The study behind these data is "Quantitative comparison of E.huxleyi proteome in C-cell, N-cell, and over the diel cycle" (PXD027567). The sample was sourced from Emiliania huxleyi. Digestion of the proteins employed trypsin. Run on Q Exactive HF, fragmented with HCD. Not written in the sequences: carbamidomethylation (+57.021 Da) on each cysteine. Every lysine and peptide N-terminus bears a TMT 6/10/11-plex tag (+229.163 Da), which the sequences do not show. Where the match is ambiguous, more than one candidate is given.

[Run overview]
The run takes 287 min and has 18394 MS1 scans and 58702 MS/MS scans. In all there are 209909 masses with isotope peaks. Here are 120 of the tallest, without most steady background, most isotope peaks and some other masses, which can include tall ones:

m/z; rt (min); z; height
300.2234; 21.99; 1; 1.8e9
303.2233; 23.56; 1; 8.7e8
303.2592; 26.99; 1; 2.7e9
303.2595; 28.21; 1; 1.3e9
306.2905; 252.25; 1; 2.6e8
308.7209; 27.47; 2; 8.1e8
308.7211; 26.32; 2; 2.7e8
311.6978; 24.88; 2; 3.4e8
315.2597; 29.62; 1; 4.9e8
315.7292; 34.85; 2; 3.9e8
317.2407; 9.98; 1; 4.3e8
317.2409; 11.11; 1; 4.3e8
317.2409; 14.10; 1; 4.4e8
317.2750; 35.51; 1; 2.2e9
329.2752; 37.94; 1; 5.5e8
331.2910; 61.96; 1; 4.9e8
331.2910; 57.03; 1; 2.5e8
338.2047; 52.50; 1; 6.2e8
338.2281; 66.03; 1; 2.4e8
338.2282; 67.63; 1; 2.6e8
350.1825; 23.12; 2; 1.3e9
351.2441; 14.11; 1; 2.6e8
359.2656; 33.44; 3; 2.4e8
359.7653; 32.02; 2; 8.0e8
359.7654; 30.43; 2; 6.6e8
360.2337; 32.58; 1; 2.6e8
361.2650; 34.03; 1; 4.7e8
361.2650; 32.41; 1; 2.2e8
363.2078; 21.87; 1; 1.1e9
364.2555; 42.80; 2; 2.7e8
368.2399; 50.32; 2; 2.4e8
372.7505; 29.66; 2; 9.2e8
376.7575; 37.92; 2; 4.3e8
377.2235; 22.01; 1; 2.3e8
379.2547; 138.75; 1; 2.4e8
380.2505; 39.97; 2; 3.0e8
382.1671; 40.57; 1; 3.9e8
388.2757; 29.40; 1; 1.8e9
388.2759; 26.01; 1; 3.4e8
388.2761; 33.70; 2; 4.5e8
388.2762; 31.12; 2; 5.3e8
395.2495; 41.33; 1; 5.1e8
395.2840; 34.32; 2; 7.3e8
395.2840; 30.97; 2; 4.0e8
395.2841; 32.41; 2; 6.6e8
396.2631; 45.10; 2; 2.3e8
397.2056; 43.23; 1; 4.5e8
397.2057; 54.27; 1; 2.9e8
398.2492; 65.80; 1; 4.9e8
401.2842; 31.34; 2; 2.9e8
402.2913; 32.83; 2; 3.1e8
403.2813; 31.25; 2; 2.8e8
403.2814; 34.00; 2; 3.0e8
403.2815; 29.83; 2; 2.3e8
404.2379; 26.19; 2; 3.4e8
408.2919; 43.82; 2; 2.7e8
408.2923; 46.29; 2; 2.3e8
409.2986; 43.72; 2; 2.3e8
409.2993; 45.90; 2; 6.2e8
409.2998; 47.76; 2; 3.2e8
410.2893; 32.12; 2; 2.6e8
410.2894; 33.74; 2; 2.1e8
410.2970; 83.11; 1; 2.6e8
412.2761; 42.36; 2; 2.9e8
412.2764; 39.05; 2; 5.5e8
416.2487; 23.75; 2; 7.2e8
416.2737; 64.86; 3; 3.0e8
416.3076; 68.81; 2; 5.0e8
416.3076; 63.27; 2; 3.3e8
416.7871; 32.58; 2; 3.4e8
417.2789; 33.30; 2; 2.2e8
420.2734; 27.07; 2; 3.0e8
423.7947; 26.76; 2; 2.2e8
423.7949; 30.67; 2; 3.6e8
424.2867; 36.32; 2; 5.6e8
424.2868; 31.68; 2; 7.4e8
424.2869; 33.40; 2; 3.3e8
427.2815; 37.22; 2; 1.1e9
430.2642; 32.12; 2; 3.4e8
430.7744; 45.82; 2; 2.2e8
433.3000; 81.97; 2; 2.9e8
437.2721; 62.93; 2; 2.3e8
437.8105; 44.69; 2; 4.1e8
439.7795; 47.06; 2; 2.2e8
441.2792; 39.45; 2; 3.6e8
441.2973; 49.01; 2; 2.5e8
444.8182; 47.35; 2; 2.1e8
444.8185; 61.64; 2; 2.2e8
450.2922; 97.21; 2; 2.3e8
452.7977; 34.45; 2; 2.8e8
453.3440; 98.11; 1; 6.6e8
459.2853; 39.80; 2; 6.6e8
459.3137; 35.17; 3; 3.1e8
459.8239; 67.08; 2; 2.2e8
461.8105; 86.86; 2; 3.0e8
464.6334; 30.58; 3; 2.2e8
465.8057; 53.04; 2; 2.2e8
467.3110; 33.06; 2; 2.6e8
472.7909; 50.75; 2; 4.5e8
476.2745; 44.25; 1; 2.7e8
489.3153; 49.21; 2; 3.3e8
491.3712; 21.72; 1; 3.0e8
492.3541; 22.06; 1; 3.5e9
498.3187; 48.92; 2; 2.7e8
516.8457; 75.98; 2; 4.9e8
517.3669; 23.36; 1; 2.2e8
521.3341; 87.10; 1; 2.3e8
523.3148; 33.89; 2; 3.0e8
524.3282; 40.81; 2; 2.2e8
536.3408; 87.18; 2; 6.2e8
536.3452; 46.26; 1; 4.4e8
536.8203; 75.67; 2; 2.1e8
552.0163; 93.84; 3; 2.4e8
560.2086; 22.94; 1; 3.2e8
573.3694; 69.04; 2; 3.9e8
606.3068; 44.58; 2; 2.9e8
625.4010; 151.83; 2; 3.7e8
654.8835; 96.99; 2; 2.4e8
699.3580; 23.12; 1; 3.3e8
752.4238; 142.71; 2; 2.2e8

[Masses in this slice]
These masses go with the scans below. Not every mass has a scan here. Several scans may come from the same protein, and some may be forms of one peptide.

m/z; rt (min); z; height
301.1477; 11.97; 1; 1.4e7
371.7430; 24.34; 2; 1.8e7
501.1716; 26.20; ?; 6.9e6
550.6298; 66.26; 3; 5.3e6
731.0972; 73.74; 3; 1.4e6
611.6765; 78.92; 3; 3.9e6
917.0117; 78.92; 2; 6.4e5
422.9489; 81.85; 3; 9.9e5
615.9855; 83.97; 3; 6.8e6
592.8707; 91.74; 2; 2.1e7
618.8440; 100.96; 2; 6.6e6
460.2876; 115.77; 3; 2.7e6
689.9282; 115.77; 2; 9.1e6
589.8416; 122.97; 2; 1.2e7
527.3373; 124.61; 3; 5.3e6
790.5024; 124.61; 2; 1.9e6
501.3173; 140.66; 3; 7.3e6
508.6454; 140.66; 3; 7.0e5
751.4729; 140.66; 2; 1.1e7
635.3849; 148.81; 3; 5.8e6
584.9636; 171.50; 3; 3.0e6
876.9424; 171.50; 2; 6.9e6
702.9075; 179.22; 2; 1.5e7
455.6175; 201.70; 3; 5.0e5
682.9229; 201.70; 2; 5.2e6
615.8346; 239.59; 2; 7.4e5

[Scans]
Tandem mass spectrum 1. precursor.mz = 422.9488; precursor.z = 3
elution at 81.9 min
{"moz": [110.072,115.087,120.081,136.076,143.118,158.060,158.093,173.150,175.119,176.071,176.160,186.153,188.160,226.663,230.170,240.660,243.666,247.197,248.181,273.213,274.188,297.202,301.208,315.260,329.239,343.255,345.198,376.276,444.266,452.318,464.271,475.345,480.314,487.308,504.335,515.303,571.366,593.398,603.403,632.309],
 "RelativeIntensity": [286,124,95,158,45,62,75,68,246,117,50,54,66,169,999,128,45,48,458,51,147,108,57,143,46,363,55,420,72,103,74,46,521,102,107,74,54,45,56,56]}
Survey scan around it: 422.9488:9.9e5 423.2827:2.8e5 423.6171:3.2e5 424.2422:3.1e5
Peak identities:
- y1 +K, 376.276
- y2 +Q, 504.335
- y3 +V, 603.403
- b1 +L, 343.255
- b2 +H, 480.314
- b2++, 240.660
- b3 +L, 593.398
- b3++, 297.202
- y2-NH3, 487.308
- a1, 315.260
- a2, 452.318
- imm(H), 110.072
- whole tag, 230.170
Best hit: LHLAVQK
Match confidence: leaning, 75%

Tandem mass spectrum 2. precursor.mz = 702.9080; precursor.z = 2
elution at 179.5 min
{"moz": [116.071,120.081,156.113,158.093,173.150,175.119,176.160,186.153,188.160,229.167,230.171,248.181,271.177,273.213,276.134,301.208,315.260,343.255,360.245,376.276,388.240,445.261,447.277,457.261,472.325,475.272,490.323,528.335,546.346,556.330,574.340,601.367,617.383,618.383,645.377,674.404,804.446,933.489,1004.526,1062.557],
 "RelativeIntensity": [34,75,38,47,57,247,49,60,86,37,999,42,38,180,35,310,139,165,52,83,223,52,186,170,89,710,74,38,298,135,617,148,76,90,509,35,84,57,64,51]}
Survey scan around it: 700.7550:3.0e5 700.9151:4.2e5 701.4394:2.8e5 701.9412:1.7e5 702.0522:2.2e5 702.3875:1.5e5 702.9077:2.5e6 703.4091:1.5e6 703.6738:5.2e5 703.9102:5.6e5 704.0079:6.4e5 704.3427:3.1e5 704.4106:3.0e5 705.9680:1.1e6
Peak identities:
- y1 +R, 175.119
- y4 +ALL, 472.325
- y5 +E, 601.367
- y9, 1062.557
- b1 +L, 343.255
- b2 +F, 490.323
- b3 +Q, 618.383
- b5 +AD, 804.446
- b6 +E, 933.489
- b7 +A, 1004.526
- y1-NH3, 158.093
- y2-NH3, 271.177
- a1, 315.260
- imm(F), 120.081
- whole tag, 230.171
Best hit: LFQADEALLR
Match confidence: confident, 99%

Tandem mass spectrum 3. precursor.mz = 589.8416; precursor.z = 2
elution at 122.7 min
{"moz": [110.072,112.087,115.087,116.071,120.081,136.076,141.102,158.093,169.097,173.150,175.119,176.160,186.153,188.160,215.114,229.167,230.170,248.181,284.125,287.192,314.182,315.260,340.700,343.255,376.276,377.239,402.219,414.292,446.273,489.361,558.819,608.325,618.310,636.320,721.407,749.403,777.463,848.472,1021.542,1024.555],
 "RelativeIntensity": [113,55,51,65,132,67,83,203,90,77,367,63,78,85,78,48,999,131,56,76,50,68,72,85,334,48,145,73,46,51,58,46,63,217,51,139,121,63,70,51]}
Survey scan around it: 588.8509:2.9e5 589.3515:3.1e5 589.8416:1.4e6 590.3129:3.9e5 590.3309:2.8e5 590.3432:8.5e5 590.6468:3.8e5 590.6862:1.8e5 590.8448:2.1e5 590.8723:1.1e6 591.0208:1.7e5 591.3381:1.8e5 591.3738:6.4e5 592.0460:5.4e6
Peak identities:
- y1 +R, 175.119
- y7, 777.463
- b1 +G, 287.192
- b2 +D, 402.219
- b4 +FS, 636.320
- b5 +I, 749.403
- b6 +V, 848.472
- y1-NH3, 158.093
- y2-NH3, 215.114
- y3-NH3, 314.182
- b4-H2O, 618.310
- a4, 608.325
- a5, 721.407
- imm(R-NH3), 112.087
- imm(F), 120.081
- whole tag, 230.170
Best hit: GDFSIVVGR
Match confidence: confident, 99%

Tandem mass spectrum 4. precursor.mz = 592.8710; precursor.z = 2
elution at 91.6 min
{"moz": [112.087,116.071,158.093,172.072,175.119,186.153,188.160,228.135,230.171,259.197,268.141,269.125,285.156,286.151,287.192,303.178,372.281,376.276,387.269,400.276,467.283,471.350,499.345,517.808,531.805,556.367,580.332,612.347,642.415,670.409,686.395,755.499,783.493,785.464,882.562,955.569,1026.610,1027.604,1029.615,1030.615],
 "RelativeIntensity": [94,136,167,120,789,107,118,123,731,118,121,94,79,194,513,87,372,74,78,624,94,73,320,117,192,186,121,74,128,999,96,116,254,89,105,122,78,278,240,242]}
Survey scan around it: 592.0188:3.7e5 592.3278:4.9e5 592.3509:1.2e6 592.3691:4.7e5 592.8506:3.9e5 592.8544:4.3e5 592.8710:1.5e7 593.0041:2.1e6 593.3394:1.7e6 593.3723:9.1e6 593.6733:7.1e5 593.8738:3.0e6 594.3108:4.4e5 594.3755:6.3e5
Peak identities:
- y1 +R, 175.119
- y2 +Q, 303.178
- y6, 686.395
- y7 +V, 785.464
- b1 +G, 287.192
- b2 +L, 400.276
- b3 +V, 499.345
- b4 +G, 556.367
- b5 +N, 670.409
- b6 +I, 783.493
- b7 +V, 882.562
- y1-NH3, 158.093
- y2-NH3, 286.151
- y5-NH3, 612.347
- a1, 259.197
- a2, 372.281
- a3, 471.350
- a5, 642.415
- a6, 755.499
- GN internal, 172.072
- NI internal, 228.135
- GNI internal, 285.156
- imm(R-NH3), 112.087
- whole tag, 230.171
Best hit: GLVGNIVQR
Match confidence: confident, 99%

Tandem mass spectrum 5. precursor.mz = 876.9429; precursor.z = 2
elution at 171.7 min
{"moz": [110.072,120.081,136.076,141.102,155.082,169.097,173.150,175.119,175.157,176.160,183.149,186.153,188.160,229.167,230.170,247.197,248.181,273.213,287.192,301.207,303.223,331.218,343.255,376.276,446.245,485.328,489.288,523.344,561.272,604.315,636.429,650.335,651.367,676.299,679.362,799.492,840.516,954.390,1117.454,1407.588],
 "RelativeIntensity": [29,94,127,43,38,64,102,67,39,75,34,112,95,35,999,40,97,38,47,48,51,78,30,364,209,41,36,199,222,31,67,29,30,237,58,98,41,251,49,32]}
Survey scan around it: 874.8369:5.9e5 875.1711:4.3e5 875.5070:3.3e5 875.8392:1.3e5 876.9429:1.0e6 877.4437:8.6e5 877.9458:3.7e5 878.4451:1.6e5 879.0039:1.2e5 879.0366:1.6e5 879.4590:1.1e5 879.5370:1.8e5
Peak identities:
- y1 +K, 376.276
- y2 +F, 523.344
- y3 +L, 636.429
- y4 +Y, 799.492
- b1 +T, 331.218
- b2 +D, 446.245
- b3 +D, 561.272
- b4 +D, 676.299
- b6 +YD, 954.390
- b7 +Y, 1117.454
- a1, 303.223
- imm(F), 120.081
- imm(Y), 136.076
- whole tag, 230.170
Best hit: TDDDYDYLFK
Match confidence: confident, 99%

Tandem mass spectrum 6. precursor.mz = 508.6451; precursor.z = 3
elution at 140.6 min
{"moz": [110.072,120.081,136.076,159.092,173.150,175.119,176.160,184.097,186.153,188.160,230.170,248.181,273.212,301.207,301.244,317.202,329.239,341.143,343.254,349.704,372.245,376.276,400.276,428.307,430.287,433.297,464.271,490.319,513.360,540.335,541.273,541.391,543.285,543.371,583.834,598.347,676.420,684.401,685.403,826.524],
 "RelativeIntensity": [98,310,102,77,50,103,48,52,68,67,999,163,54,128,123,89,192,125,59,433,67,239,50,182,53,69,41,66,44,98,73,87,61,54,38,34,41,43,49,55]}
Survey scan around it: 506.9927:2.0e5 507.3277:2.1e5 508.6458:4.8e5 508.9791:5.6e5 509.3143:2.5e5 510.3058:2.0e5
Peak identities:
- y1 +K, 376.276
- y2 +G, 433.297
- y5 +SGV, 676.420
- y10++, 598.347
- b1 +V, 329.239
- b2 +V, 428.307
- b3 +I, 541.391
- a1, 301.244
- whole tag, 230.170
Best hit: VVIIGDSGVGK with a sodium ion in place of a proton (+21.982 Da) (unlocalised)
Match confidence: fairly confident, 85%

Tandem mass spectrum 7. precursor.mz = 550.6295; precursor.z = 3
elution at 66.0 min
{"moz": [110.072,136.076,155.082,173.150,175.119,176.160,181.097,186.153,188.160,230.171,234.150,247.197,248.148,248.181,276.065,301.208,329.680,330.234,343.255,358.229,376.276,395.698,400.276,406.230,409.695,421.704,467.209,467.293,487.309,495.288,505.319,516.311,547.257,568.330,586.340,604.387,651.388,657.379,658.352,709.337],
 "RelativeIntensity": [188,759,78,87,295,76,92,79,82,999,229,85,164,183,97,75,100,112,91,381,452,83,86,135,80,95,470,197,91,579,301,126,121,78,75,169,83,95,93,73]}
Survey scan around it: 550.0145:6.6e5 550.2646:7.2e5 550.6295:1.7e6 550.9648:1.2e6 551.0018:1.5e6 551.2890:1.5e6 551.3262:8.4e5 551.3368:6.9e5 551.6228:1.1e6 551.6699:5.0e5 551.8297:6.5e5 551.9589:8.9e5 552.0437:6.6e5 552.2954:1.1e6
Peak identities:
- y1 +K, 376.276
- y2 +E, 505.319
- y3 +V, 604.387
- b1 +Q, 358.229
- b2 +H, 495.288
- b2++, 248.148
- b3 +Y, 658.352
- b3++, 329.680
- b4++ +C, 409.695
- b5++ +D, 467.209
- y2-H2O, 487.309
- a1, 330.234
- a2, 467.293
- CD internal, 276.065
- imm(H), 110.072
- imm(Y), 136.076
- whole tag, 230.171
Best hit: QHYCDLVEK
Match confidence: confident, 99%

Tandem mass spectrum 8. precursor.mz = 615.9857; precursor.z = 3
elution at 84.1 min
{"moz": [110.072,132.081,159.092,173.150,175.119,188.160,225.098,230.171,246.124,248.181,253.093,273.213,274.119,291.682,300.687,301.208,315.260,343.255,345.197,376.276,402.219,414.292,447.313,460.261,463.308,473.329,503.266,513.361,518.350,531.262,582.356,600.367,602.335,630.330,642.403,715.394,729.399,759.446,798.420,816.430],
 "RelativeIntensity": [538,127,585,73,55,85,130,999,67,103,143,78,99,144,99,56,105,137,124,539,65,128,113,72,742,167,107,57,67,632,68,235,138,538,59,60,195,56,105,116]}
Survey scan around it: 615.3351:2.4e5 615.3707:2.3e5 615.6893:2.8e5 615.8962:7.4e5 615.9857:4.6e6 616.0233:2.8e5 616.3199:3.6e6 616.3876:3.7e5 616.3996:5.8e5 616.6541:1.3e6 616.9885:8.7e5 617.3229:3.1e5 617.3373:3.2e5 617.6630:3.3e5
Peak identities:
- y1 +K, 376.276
- y2 +S, 463.308
- y3 +H, 600.367
- y3++, 300.687
- y4 +D, 715.394
- b1 +D, 345.197
- b2 +G, 402.219
- b3 +E, 531.262
- b4 +V, 630.330
- b5 +V, 729.399
- b6 +S, 816.430
- y3-H2O, 582.356
- y3-H2O++, 291.682
- b6-H2O, 798.420
- a3, 503.266
- a4, 602.335
- HS internal, 225.098
- SW-CO internal, 246.124
- DH internal, 253.093
- SW internal, 274.119
- imm(H), 110.072
- imm(W), 159.092
- whole tag, 230.171
Best hit: DGEVVSWEDHSK
Match confidence: confident, 99%

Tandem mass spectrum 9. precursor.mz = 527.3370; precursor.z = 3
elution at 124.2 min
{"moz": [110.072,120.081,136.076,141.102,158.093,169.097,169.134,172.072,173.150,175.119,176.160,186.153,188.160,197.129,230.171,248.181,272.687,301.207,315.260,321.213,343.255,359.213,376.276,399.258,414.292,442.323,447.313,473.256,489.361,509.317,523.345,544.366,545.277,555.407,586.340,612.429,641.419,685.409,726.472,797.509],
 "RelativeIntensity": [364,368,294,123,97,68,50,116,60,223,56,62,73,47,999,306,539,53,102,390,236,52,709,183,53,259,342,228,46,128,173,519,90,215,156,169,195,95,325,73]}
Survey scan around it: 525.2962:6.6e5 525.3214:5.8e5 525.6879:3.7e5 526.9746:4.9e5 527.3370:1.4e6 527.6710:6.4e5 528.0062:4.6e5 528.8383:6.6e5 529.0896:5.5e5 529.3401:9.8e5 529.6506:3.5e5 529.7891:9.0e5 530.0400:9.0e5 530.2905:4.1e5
Peak identities:
- y1 +K, 376.276
- y2 +A, 447.313
- y3 +P, 544.366
- y3++, 272.687
- y4 +P, 641.419
- y4++, 321.213
- b1 +I, 343.255
- b2 +V, 442.323
- b3 +L, 555.407
- b4 +G, 612.429
- b5 +N, 726.472
- b6 +A, 797.509
- a1, 315.260
- AP-CO internal, 141.102
- AP internal, 169.097
- GN internal, 172.072
- whole tag, 230.171
Best hit: IVLGNAAAPPAK
Match confidence: confident, 99%

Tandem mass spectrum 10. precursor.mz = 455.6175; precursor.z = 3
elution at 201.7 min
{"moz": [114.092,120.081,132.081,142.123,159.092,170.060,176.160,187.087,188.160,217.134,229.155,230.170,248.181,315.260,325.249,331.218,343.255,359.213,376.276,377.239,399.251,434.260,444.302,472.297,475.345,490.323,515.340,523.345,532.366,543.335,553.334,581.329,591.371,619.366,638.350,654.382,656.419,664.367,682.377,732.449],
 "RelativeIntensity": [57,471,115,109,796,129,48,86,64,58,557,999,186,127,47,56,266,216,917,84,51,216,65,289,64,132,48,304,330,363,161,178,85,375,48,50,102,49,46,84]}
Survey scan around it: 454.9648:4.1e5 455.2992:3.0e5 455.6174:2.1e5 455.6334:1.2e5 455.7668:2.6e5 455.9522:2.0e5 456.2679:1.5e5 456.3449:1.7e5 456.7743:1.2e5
Peak identities:
- y1 +K, 376.276
- y2 +F, 523.345
- b1 +E, 359.213
- b2 +I, 472.297
- b3 +A, 543.335
- b4 +L, 656.419
- a1, 331.218
- a2, 444.302
- a3, 515.340
- imm(F), 120.081
- imm(W), 159.092
- whole tag, 230.170
Best hit: EIALWFK
Match confidence: confident, 99%

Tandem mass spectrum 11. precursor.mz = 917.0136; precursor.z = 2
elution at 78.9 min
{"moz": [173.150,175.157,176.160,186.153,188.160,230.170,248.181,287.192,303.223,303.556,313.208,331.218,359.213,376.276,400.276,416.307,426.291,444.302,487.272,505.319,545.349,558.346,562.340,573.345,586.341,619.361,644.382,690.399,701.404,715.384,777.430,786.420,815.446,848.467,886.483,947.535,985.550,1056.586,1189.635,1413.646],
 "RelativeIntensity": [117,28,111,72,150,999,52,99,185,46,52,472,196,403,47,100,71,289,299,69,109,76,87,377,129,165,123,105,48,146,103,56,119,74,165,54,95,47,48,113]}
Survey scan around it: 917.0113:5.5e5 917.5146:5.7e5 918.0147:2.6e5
Peak identities:
- y1 +K, 376.276
- y2 +E, 505.319
- y3 +G, 562.340
- y4 +G, 619.361
- y5 +A, 690.399
- y6 +S, 777.430
- y7 +A, 848.467
- y8 +V, 947.535
- y12, 1189.635
- b1 +T, 331.218
- b2 +L, 444.302
- b3 +E, 573.345
- b4 +A, 644.382
- b5 +G, 701.404
- b7 +GG, 815.446
- b8 +A, 886.483
- b9 +V, 985.550
- b10 +A, 1056.586
- b2-H2O, 426.291
- a1, 303.223
- a2, 416.307
- a3, 545.349
- whole tag, 230.170
Best hit: TLEAGGGAVASAGGEK
Match confidence: confident, 99%

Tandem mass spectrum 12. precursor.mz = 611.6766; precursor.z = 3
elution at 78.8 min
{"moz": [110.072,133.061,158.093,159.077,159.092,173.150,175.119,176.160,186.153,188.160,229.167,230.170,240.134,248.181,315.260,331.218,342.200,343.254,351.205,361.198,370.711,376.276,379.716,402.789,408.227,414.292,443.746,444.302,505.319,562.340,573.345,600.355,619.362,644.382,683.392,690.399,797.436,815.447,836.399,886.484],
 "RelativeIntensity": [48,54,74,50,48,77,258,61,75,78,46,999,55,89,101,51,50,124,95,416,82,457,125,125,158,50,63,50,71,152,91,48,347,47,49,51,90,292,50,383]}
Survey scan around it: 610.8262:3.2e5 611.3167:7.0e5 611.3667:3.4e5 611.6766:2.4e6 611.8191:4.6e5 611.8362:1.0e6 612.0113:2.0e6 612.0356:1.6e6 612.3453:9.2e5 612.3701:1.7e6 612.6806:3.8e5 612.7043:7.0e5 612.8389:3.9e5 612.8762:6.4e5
The same neutral mass as scan 11, at another charge and at about the same time. The peaks in common include that scan's b4, b7, b8, y1, y2, y3, y4 and y5.
Peak identities:
- y1 +K, 376.276
- y2 +E, 505.319
- y3 +G, 562.340
- y4 +G, 619.362
- y5 +A, 690.399
- b1 +T, 331.218
- b2 +L, 444.302
- b3 +E, 573.345
- b4 +A, 644.382
- b7 +GGG, 815.447
- b8 +A, 886.484
- b5-H2O, 683.392
- b7-H2O, 797.436
- whole tag, 230.170
Best hit: TLEAGGGAVASAGGEK
Match confidence: confident, 99%

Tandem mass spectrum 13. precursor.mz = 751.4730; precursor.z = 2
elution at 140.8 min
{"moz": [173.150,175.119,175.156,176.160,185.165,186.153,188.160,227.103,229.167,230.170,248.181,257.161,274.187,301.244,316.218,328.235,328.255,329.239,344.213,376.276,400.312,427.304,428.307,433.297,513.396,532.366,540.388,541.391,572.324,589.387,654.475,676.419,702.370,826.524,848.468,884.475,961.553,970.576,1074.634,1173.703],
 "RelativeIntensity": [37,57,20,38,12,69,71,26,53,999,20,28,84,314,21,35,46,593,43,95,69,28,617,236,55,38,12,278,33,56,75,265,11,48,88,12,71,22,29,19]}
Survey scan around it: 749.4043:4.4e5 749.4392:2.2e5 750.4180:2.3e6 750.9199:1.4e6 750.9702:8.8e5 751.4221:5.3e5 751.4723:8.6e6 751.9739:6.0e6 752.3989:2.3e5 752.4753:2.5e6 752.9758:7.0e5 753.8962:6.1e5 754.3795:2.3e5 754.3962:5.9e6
Against scan 6, the neutral mass is about 21.98 Da lighter. Shared peaks include scan 6's b1, b2, b3, y1, y2 and y5.
Peak identities:
- y1 +K, 376.276
- y2 +G, 433.297
- y3 +V, 532.366
- y4 +G, 589.387
- y5 +S, 676.419
- y7 +GD, 848.468
- y8 +I, 961.553
- y9 +I, 1074.634
- y10 +V, 1173.703
- b1 +V, 329.239
- b2 +V, 428.307
- b3 +I, 541.391
- b4 +I, 654.475
- b6 +GD, 826.524
- b8 +SG, 970.576
- a1, 301.244
- a2, 400.312
- a3, 513.396
- whole tag, 230.170
Best hit: VVIIGDSGVGK
Match confidence: confident, 98%

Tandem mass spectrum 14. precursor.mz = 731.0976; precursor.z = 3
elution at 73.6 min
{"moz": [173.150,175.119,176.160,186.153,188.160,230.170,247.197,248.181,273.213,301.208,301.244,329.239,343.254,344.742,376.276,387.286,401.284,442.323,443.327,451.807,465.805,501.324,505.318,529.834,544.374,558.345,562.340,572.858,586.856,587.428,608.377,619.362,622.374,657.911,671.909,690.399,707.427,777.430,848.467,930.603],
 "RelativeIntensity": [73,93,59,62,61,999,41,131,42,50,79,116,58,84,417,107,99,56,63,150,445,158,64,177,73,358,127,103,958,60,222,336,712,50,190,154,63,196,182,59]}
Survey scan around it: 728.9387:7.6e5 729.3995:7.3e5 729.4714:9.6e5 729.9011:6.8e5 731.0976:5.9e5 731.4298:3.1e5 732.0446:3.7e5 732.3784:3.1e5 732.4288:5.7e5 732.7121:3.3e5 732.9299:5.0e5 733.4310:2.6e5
Peak identities:
- y1 +K, 376.276
- y2 +E, 505.318
- y3 +G, 562.340
- y4 +G, 619.362
- y5 +A, 690.399
- y6 +S, 777.430
- y7 +A, 848.467
- b1 +K, 587.428
- b2++ +T, 344.742
- b3++ +L, 401.284
- b4 +E, 930.603
- b4++, 465.805
- b5++ +A, 501.324
- b6++ +G, 529.834
- b7++ +G, 558.345
- b8++ +G, 586.856
- b9++ +A, 622.374
- b10++ +V, 671.909
- b11++ +A, 707.427
- whole tag, 230.170
Best hit: KTLEAGGGAVASAGGEK selected as M+1
Match confidence: confident, 99%

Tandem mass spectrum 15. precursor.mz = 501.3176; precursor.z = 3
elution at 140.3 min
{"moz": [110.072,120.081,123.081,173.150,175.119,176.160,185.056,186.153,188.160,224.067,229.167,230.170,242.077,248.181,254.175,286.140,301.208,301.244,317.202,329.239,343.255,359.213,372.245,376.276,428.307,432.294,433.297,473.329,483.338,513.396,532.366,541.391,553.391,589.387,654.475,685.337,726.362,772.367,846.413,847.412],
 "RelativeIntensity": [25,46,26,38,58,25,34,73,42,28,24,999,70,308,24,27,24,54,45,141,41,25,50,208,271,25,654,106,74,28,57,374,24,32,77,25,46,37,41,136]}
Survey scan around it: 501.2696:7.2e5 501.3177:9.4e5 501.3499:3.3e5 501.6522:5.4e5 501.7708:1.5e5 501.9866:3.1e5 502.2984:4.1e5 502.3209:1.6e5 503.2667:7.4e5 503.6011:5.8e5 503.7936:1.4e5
The same neutral mass as scan 13, in a different charge state and at about the same time. The peaks in common include scan 13's b1, b2, b3, b4, y1, y2, y3 and y4.
Peak identities:
- y1 +K, 376.276
- y2 +G, 433.297
- y3 +V, 532.366
- y4 +G, 589.387
- b1 +V, 329.239
- b2 +V, 428.307
- b3 +I, 541.391
- b4 +I, 654.475
- a1, 301.244
- a3, 513.396
- IGD internal, 286.140
- whole tag, 230.170
Best hit: VVIIGDSGVGK
Match confidence: confident, 98%

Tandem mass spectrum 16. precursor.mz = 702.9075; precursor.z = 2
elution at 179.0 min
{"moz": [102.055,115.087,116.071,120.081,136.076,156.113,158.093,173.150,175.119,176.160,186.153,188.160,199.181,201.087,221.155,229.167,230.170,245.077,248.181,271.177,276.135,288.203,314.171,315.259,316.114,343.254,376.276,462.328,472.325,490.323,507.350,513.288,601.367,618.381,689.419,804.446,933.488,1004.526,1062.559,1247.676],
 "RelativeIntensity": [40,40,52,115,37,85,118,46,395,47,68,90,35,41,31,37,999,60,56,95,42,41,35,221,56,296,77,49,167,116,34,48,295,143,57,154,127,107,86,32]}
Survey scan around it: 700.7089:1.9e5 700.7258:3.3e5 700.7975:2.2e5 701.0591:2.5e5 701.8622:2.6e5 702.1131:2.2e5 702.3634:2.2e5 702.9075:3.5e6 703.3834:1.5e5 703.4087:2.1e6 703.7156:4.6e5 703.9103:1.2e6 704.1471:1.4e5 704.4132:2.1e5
Same precursor as scan 2. Recurring here: scan 2's b3, b5, b6, b7, y1, y4, y5 and y9.
Peak identities:
- y1 +R, 175.119
- y2 +L, 288.203
- y4 +AL, 472.325
- y5 +E, 601.367
- y9, 1062.559
- b1 +L, 343.254
- b2 +F, 490.323
- b3 +Q, 618.381
- b4 +A, 689.419
- b5 +D, 804.446
- b6 +E, 933.488
- b7 +A, 1004.526
- y1-NH3, 158.093
- y2-NH3, 271.177
- a1, 315.259
- a2, 462.328
- EA internal, 201.087
- DE internal, 245.077
- FQ internal, 276.135
- EAL internal, 314.171
- ADE internal, 316.114
- imm(E), 102.055
- imm(F), 120.081
- whole tag, 230.170
Best hit: LFQADEALLR
Match confidence: confident, 99%

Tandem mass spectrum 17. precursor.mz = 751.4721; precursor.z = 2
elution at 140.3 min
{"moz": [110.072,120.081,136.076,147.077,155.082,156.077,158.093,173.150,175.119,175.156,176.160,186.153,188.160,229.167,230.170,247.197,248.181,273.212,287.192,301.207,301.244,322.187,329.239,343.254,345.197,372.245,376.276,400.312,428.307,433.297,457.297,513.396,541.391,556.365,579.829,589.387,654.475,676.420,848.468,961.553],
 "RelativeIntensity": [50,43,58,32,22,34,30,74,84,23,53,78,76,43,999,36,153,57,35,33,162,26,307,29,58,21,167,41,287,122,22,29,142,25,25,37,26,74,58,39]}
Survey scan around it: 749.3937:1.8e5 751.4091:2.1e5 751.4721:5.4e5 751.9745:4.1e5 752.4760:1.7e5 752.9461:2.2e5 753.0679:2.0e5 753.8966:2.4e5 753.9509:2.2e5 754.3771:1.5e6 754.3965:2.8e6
Same neutral mass as scan 15, in a different charge state and at about the same time. Shared peaks include scan 15's b1, b2, b3, b4, y1, y2 and y4.
Peak identities:
- y1 +K, 376.276
- y2 +G, 433.297
- y4 +GV, 589.387
- y5 +S, 676.420
- y7 +GD, 848.468
- y8 +I, 961.553
- b1 +V, 329.239
- b2 +V, 428.307
- b3 +I, 541.391
- b4 +I, 654.475
- a1, 301.244
- a2, 400.312
- a3, 513.396
- whole tag, 230.170
Best hit: VVIIGDSGVGK
Match confidence: confident, 98%

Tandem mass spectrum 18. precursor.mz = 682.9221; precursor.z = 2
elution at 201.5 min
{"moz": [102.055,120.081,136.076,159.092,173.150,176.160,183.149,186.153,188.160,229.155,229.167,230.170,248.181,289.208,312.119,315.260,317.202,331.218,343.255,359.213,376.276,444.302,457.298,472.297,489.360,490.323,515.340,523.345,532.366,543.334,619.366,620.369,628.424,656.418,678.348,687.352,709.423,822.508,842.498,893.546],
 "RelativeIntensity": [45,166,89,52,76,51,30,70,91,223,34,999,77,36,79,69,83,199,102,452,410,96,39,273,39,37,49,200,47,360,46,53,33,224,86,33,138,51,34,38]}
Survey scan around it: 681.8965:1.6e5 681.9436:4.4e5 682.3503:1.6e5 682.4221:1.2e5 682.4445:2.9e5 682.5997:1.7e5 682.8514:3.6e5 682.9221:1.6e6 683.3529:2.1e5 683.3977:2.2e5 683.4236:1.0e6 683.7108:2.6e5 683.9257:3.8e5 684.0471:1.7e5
The same neutral mass as scan 10, in a different charge state and at about the same time. The peaks in common include that scan's b1, b2, b3, b4, y1 and y2.
Peak identities:
- y1 +K, 376.276
- y2 +F, 523.345
- y3 +W, 709.423
- y4 +L, 822.508
- y5 +A, 893.546
- b1 +E, 359.213
- b2 +I, 472.297
- b3 +A, 543.334
- b4 +L, 656.418
- b5 +W, 842.498
- a1, 331.218
- a2, 444.302
- a3, 515.340
- a4, 628.424
- imm(E), 102.055
- imm(F), 120.081
- imm(W), 159.092
- whole tag, 230.170
Best hit: EIALWFK
Match confidence: confident, 99%

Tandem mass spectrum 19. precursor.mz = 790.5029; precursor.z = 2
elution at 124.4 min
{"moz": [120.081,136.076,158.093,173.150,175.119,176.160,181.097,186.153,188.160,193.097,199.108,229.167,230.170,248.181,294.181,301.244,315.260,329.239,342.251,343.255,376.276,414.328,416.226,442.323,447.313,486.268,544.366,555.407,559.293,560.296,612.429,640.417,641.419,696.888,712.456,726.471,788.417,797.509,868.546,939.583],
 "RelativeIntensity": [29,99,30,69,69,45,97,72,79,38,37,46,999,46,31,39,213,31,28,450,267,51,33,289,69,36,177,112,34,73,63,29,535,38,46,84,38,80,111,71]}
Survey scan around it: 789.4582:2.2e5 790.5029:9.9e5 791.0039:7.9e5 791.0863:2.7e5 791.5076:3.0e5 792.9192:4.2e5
The same neutral mass as scan 9, in a different charge state and at about the same time. Recurring here: scan 9's b3, b4, b5, b6, y1, y2, y3 and y4.
Peak identities:
- y1 +K, 376.276
- y2 +A, 447.313
- y3 +P, 544.366
- y4 +P, 641.419
- y5 +A, 712.456
- b1 +I, 343.255
- b2 +V, 442.323
- b3 +L, 555.407
- b4 +G, 612.429
- b5 +N, 726.471
- b6 +A, 797.509
- b7 +A, 868.546
- b8 +A, 939.583
- a1, 315.260
- a2, 414.328
- whole tag, 230.170
Best hit: IVLGNAAAPPAK
Match confidence: confident, 99%

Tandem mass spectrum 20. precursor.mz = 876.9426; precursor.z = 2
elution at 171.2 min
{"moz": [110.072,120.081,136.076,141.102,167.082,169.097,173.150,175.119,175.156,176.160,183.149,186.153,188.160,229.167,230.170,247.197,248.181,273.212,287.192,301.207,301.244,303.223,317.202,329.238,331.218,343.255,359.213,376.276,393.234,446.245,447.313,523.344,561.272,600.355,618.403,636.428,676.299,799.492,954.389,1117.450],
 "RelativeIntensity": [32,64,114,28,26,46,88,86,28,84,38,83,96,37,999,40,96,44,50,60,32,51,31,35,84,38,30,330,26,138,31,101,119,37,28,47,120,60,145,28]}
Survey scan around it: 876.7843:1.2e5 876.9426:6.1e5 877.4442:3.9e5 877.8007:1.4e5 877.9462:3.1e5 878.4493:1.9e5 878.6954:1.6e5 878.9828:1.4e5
Same precursor as scan 5. The peaks in common include that scan's b3, b4, b6, b7, y1, y2, y3 and y4.
Peak identities:
- y1 +K, 376.276
- y2 +F, 523.344
- y3 +L, 636.428
- y4 +Y, 799.492
- b1 +T, 331.218
- b2 +D, 446.245
- b3 +D, 561.272
- b4 +D, 676.299
- b6 +YD, 954.389
- b7 +Y, 1117.450
- a1, 303.223
- imm(F), 120.081
- imm(Y), 136.076
- whole tag, 230.170
Best hit: TDDDYDYLFK
Match confidence: confident, 99%

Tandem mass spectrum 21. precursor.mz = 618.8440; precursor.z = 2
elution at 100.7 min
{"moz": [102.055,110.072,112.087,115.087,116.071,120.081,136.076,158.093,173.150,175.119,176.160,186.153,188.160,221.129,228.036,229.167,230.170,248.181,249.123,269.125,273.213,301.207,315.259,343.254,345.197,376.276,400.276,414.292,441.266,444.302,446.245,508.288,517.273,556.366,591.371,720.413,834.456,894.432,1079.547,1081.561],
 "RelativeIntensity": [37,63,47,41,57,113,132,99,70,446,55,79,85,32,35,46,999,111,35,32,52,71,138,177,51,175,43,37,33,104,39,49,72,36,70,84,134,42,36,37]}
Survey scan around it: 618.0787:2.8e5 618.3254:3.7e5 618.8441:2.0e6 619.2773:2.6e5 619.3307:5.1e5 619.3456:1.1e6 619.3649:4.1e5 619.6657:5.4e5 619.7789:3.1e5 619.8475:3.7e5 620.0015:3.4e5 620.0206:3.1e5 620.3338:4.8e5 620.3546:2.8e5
Peak identities:
- y1 +R, 175.119
- y4 +NVE, 517.273
- y7 +TFE, 894.432
- b1 +L, 343.254
- b2 +T, 444.302
- b3 +F, 591.371
- b4 +E, 720.413
- b5 +N, 834.456
- y1-NH3, 158.093
- a1, 315.259
- imm(E), 102.055
- imm(R-NH3), 112.087
- imm(F), 120.081
- whole tag, 230.170
Best hit: LTFENVER
Match confidence: confident, 99%

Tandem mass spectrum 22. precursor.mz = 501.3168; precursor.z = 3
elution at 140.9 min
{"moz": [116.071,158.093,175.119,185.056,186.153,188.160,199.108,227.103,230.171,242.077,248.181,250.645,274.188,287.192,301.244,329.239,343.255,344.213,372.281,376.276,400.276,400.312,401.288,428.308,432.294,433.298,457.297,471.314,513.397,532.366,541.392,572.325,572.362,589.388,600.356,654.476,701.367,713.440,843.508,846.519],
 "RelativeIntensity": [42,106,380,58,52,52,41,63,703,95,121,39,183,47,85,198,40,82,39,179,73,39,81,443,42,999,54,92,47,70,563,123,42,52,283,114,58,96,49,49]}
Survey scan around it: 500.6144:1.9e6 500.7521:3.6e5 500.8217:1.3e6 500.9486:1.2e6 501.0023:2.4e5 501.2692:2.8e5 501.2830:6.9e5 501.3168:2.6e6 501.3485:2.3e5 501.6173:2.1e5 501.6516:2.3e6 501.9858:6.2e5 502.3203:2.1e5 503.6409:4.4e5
The same neutral mass as scan 17, in a different charge state. The peaks in common include scan 17's b1, b2, b3, b4, y1, y2 and y4.
Peak identities:
- y1 +K, 376.276
- y2 +G, 433.298
- y3 +V, 532.366
- y4 +G, 589.388
- b1 +V, 329.239
- b2 +V, 428.308
- b3 +I, 541.392
- b4 +I, 654.476
- y4-NH3, 572.362
- a1, 301.244
- a2, 400.312
- a3, 513.397
- whole tag, 230.171
Best hit: VVIIGDSGVGK
Match confidence: confident, 98%

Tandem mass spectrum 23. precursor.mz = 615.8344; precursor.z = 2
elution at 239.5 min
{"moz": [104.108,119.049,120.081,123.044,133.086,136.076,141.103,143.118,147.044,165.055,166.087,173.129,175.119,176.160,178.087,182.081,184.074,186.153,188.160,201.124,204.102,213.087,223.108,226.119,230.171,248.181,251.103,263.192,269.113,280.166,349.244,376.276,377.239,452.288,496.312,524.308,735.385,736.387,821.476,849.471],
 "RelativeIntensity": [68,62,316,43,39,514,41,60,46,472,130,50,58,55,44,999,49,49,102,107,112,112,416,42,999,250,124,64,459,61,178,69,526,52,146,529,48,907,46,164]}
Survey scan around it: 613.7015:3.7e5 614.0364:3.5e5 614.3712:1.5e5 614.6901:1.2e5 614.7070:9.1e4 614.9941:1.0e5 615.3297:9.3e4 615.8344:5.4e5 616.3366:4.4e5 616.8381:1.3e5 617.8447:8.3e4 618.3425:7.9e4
Peak identities:
- y1 +Y, 182.081
- y2 +S, 269.113
- b1 +F, 377.239
- b2 +F, 524.308
- b4 +PD, 736.387
- b5 +L, 849.471
- y2-H2O, 251.103
- a1, 349.244
- a2, 496.312
- a5, 821.476
- LS-CO internal, 173.129
- LS internal, 201.124
- PD internal, 213.087
- imm(F), 120.081
- imm(Y), 136.076
- whole tag, 230.171
Best hit: FFPDLLSY
Match confidence: confident, 99%

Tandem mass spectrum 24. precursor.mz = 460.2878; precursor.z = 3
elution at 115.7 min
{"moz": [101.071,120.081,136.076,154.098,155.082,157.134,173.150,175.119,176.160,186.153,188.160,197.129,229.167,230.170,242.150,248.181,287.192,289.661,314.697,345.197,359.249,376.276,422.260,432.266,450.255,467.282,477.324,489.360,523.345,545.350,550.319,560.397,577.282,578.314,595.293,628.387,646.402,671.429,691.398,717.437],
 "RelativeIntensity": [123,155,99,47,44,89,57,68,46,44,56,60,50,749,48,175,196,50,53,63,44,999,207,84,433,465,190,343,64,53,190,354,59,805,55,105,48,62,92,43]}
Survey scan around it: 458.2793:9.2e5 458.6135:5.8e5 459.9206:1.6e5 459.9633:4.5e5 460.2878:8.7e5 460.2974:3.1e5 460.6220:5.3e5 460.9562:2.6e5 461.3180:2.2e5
Peak identities:
- y1 +K, 376.276
- y2 +L, 489.360
- y3 +A, 560.397
- b1 +G, 287.192
- b2 +Y, 450.255
- b3 +Q, 578.314
- b4 +L, 691.398
- y1-NH3, 359.249
- y4-NH3, 671.429
- a2, 422.260
- a3, 550.319
- QL internal, 242.150
- imm(Q), 101.071
- imm(Y), 136.076
- whole tag, 230.170
Best hit: GYQLQALK
Match confidence: confident, 99%

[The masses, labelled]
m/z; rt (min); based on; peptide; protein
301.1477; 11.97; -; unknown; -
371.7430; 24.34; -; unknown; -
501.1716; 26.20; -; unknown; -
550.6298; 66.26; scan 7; QHYCDLVEK; nucleoside-diphosphate kinase (R1G1W3)
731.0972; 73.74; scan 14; KTLEAGGGAVASAGGEK selected as M+1; Rab11-1
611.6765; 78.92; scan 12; TLEAGGGAVASAGGEK; Rab11-1
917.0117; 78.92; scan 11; TLEAGGGAVASAGGEK; Rab11-1
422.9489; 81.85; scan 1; LHLAVQK (uncertain); Uncharacterized protein (R1E382), if the peptide is right
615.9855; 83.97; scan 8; DGEVVSWEDHSK; nucleoside-diphosphate kinase (R1G1W3)
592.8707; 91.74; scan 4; GLVGNIVQR; nucleoside-diphosphate kinase (R1G1W3)
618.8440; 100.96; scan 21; LTFENVER; Rab11-1
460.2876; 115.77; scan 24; GYQLQALK; nucleoside-diphosphate kinase (R1G1W3)
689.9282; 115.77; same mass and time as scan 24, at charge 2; GYQLQALK; nucleoside-diphosphate kinase (R1G1W3)
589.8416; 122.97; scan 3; GDFSIVVGR; nucleoside-diphosphate kinase (R1G1W3)
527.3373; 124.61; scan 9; IVLGNAAAPPAK; Rab11-1
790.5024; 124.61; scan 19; IVLGNAAAPPAK; Rab11-1
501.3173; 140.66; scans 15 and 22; VVIIGDSGVGK; Rab11-1
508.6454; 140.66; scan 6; VVIIGDSGVGK + a sodium ion in place of a proton (+21.982 Da) (site open); Rab11-1
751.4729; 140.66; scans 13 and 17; VVIIGDSGVGK; Rab11-1
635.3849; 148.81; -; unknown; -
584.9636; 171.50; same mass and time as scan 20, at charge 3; TDDDYDYLFK; Rab11-1
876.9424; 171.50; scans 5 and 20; TDDDYDYLFK; Rab11-1
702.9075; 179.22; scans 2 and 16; LFQADEALLR; nucleoside-diphosphate kinase (R1G1W3)
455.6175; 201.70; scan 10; EIALWFK; nucleoside-diphosphate kinase (R1G1W3)
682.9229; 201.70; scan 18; EIALWFK; nucleoside-diphosphate kinase (R1G1W3)
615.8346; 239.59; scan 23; FFPDLLSY; nucleoside-diphosphate kinase (R1G1W3)

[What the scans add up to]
- Scans 2, 3, 4, 7, 8, 10, 16, 18, 23 and 24: 8 peptides of nucleoside-diphosphate kinase (EMIHUDRAFT_60978, R1G1W3). These scans cover residues 18-26, 31-57, 59-66, 105-113 and 128-146 of its 151 residues.
- Scans 5, 6, 9, 11, 12, 13, 14, 15, 17, 19, 20, 21 and 22: 6 peptides of Ras-related protein (Rab11-1, R1FIJ3). These scans cover residues 8-28, 101-108 and 183-211 of its 215 residues.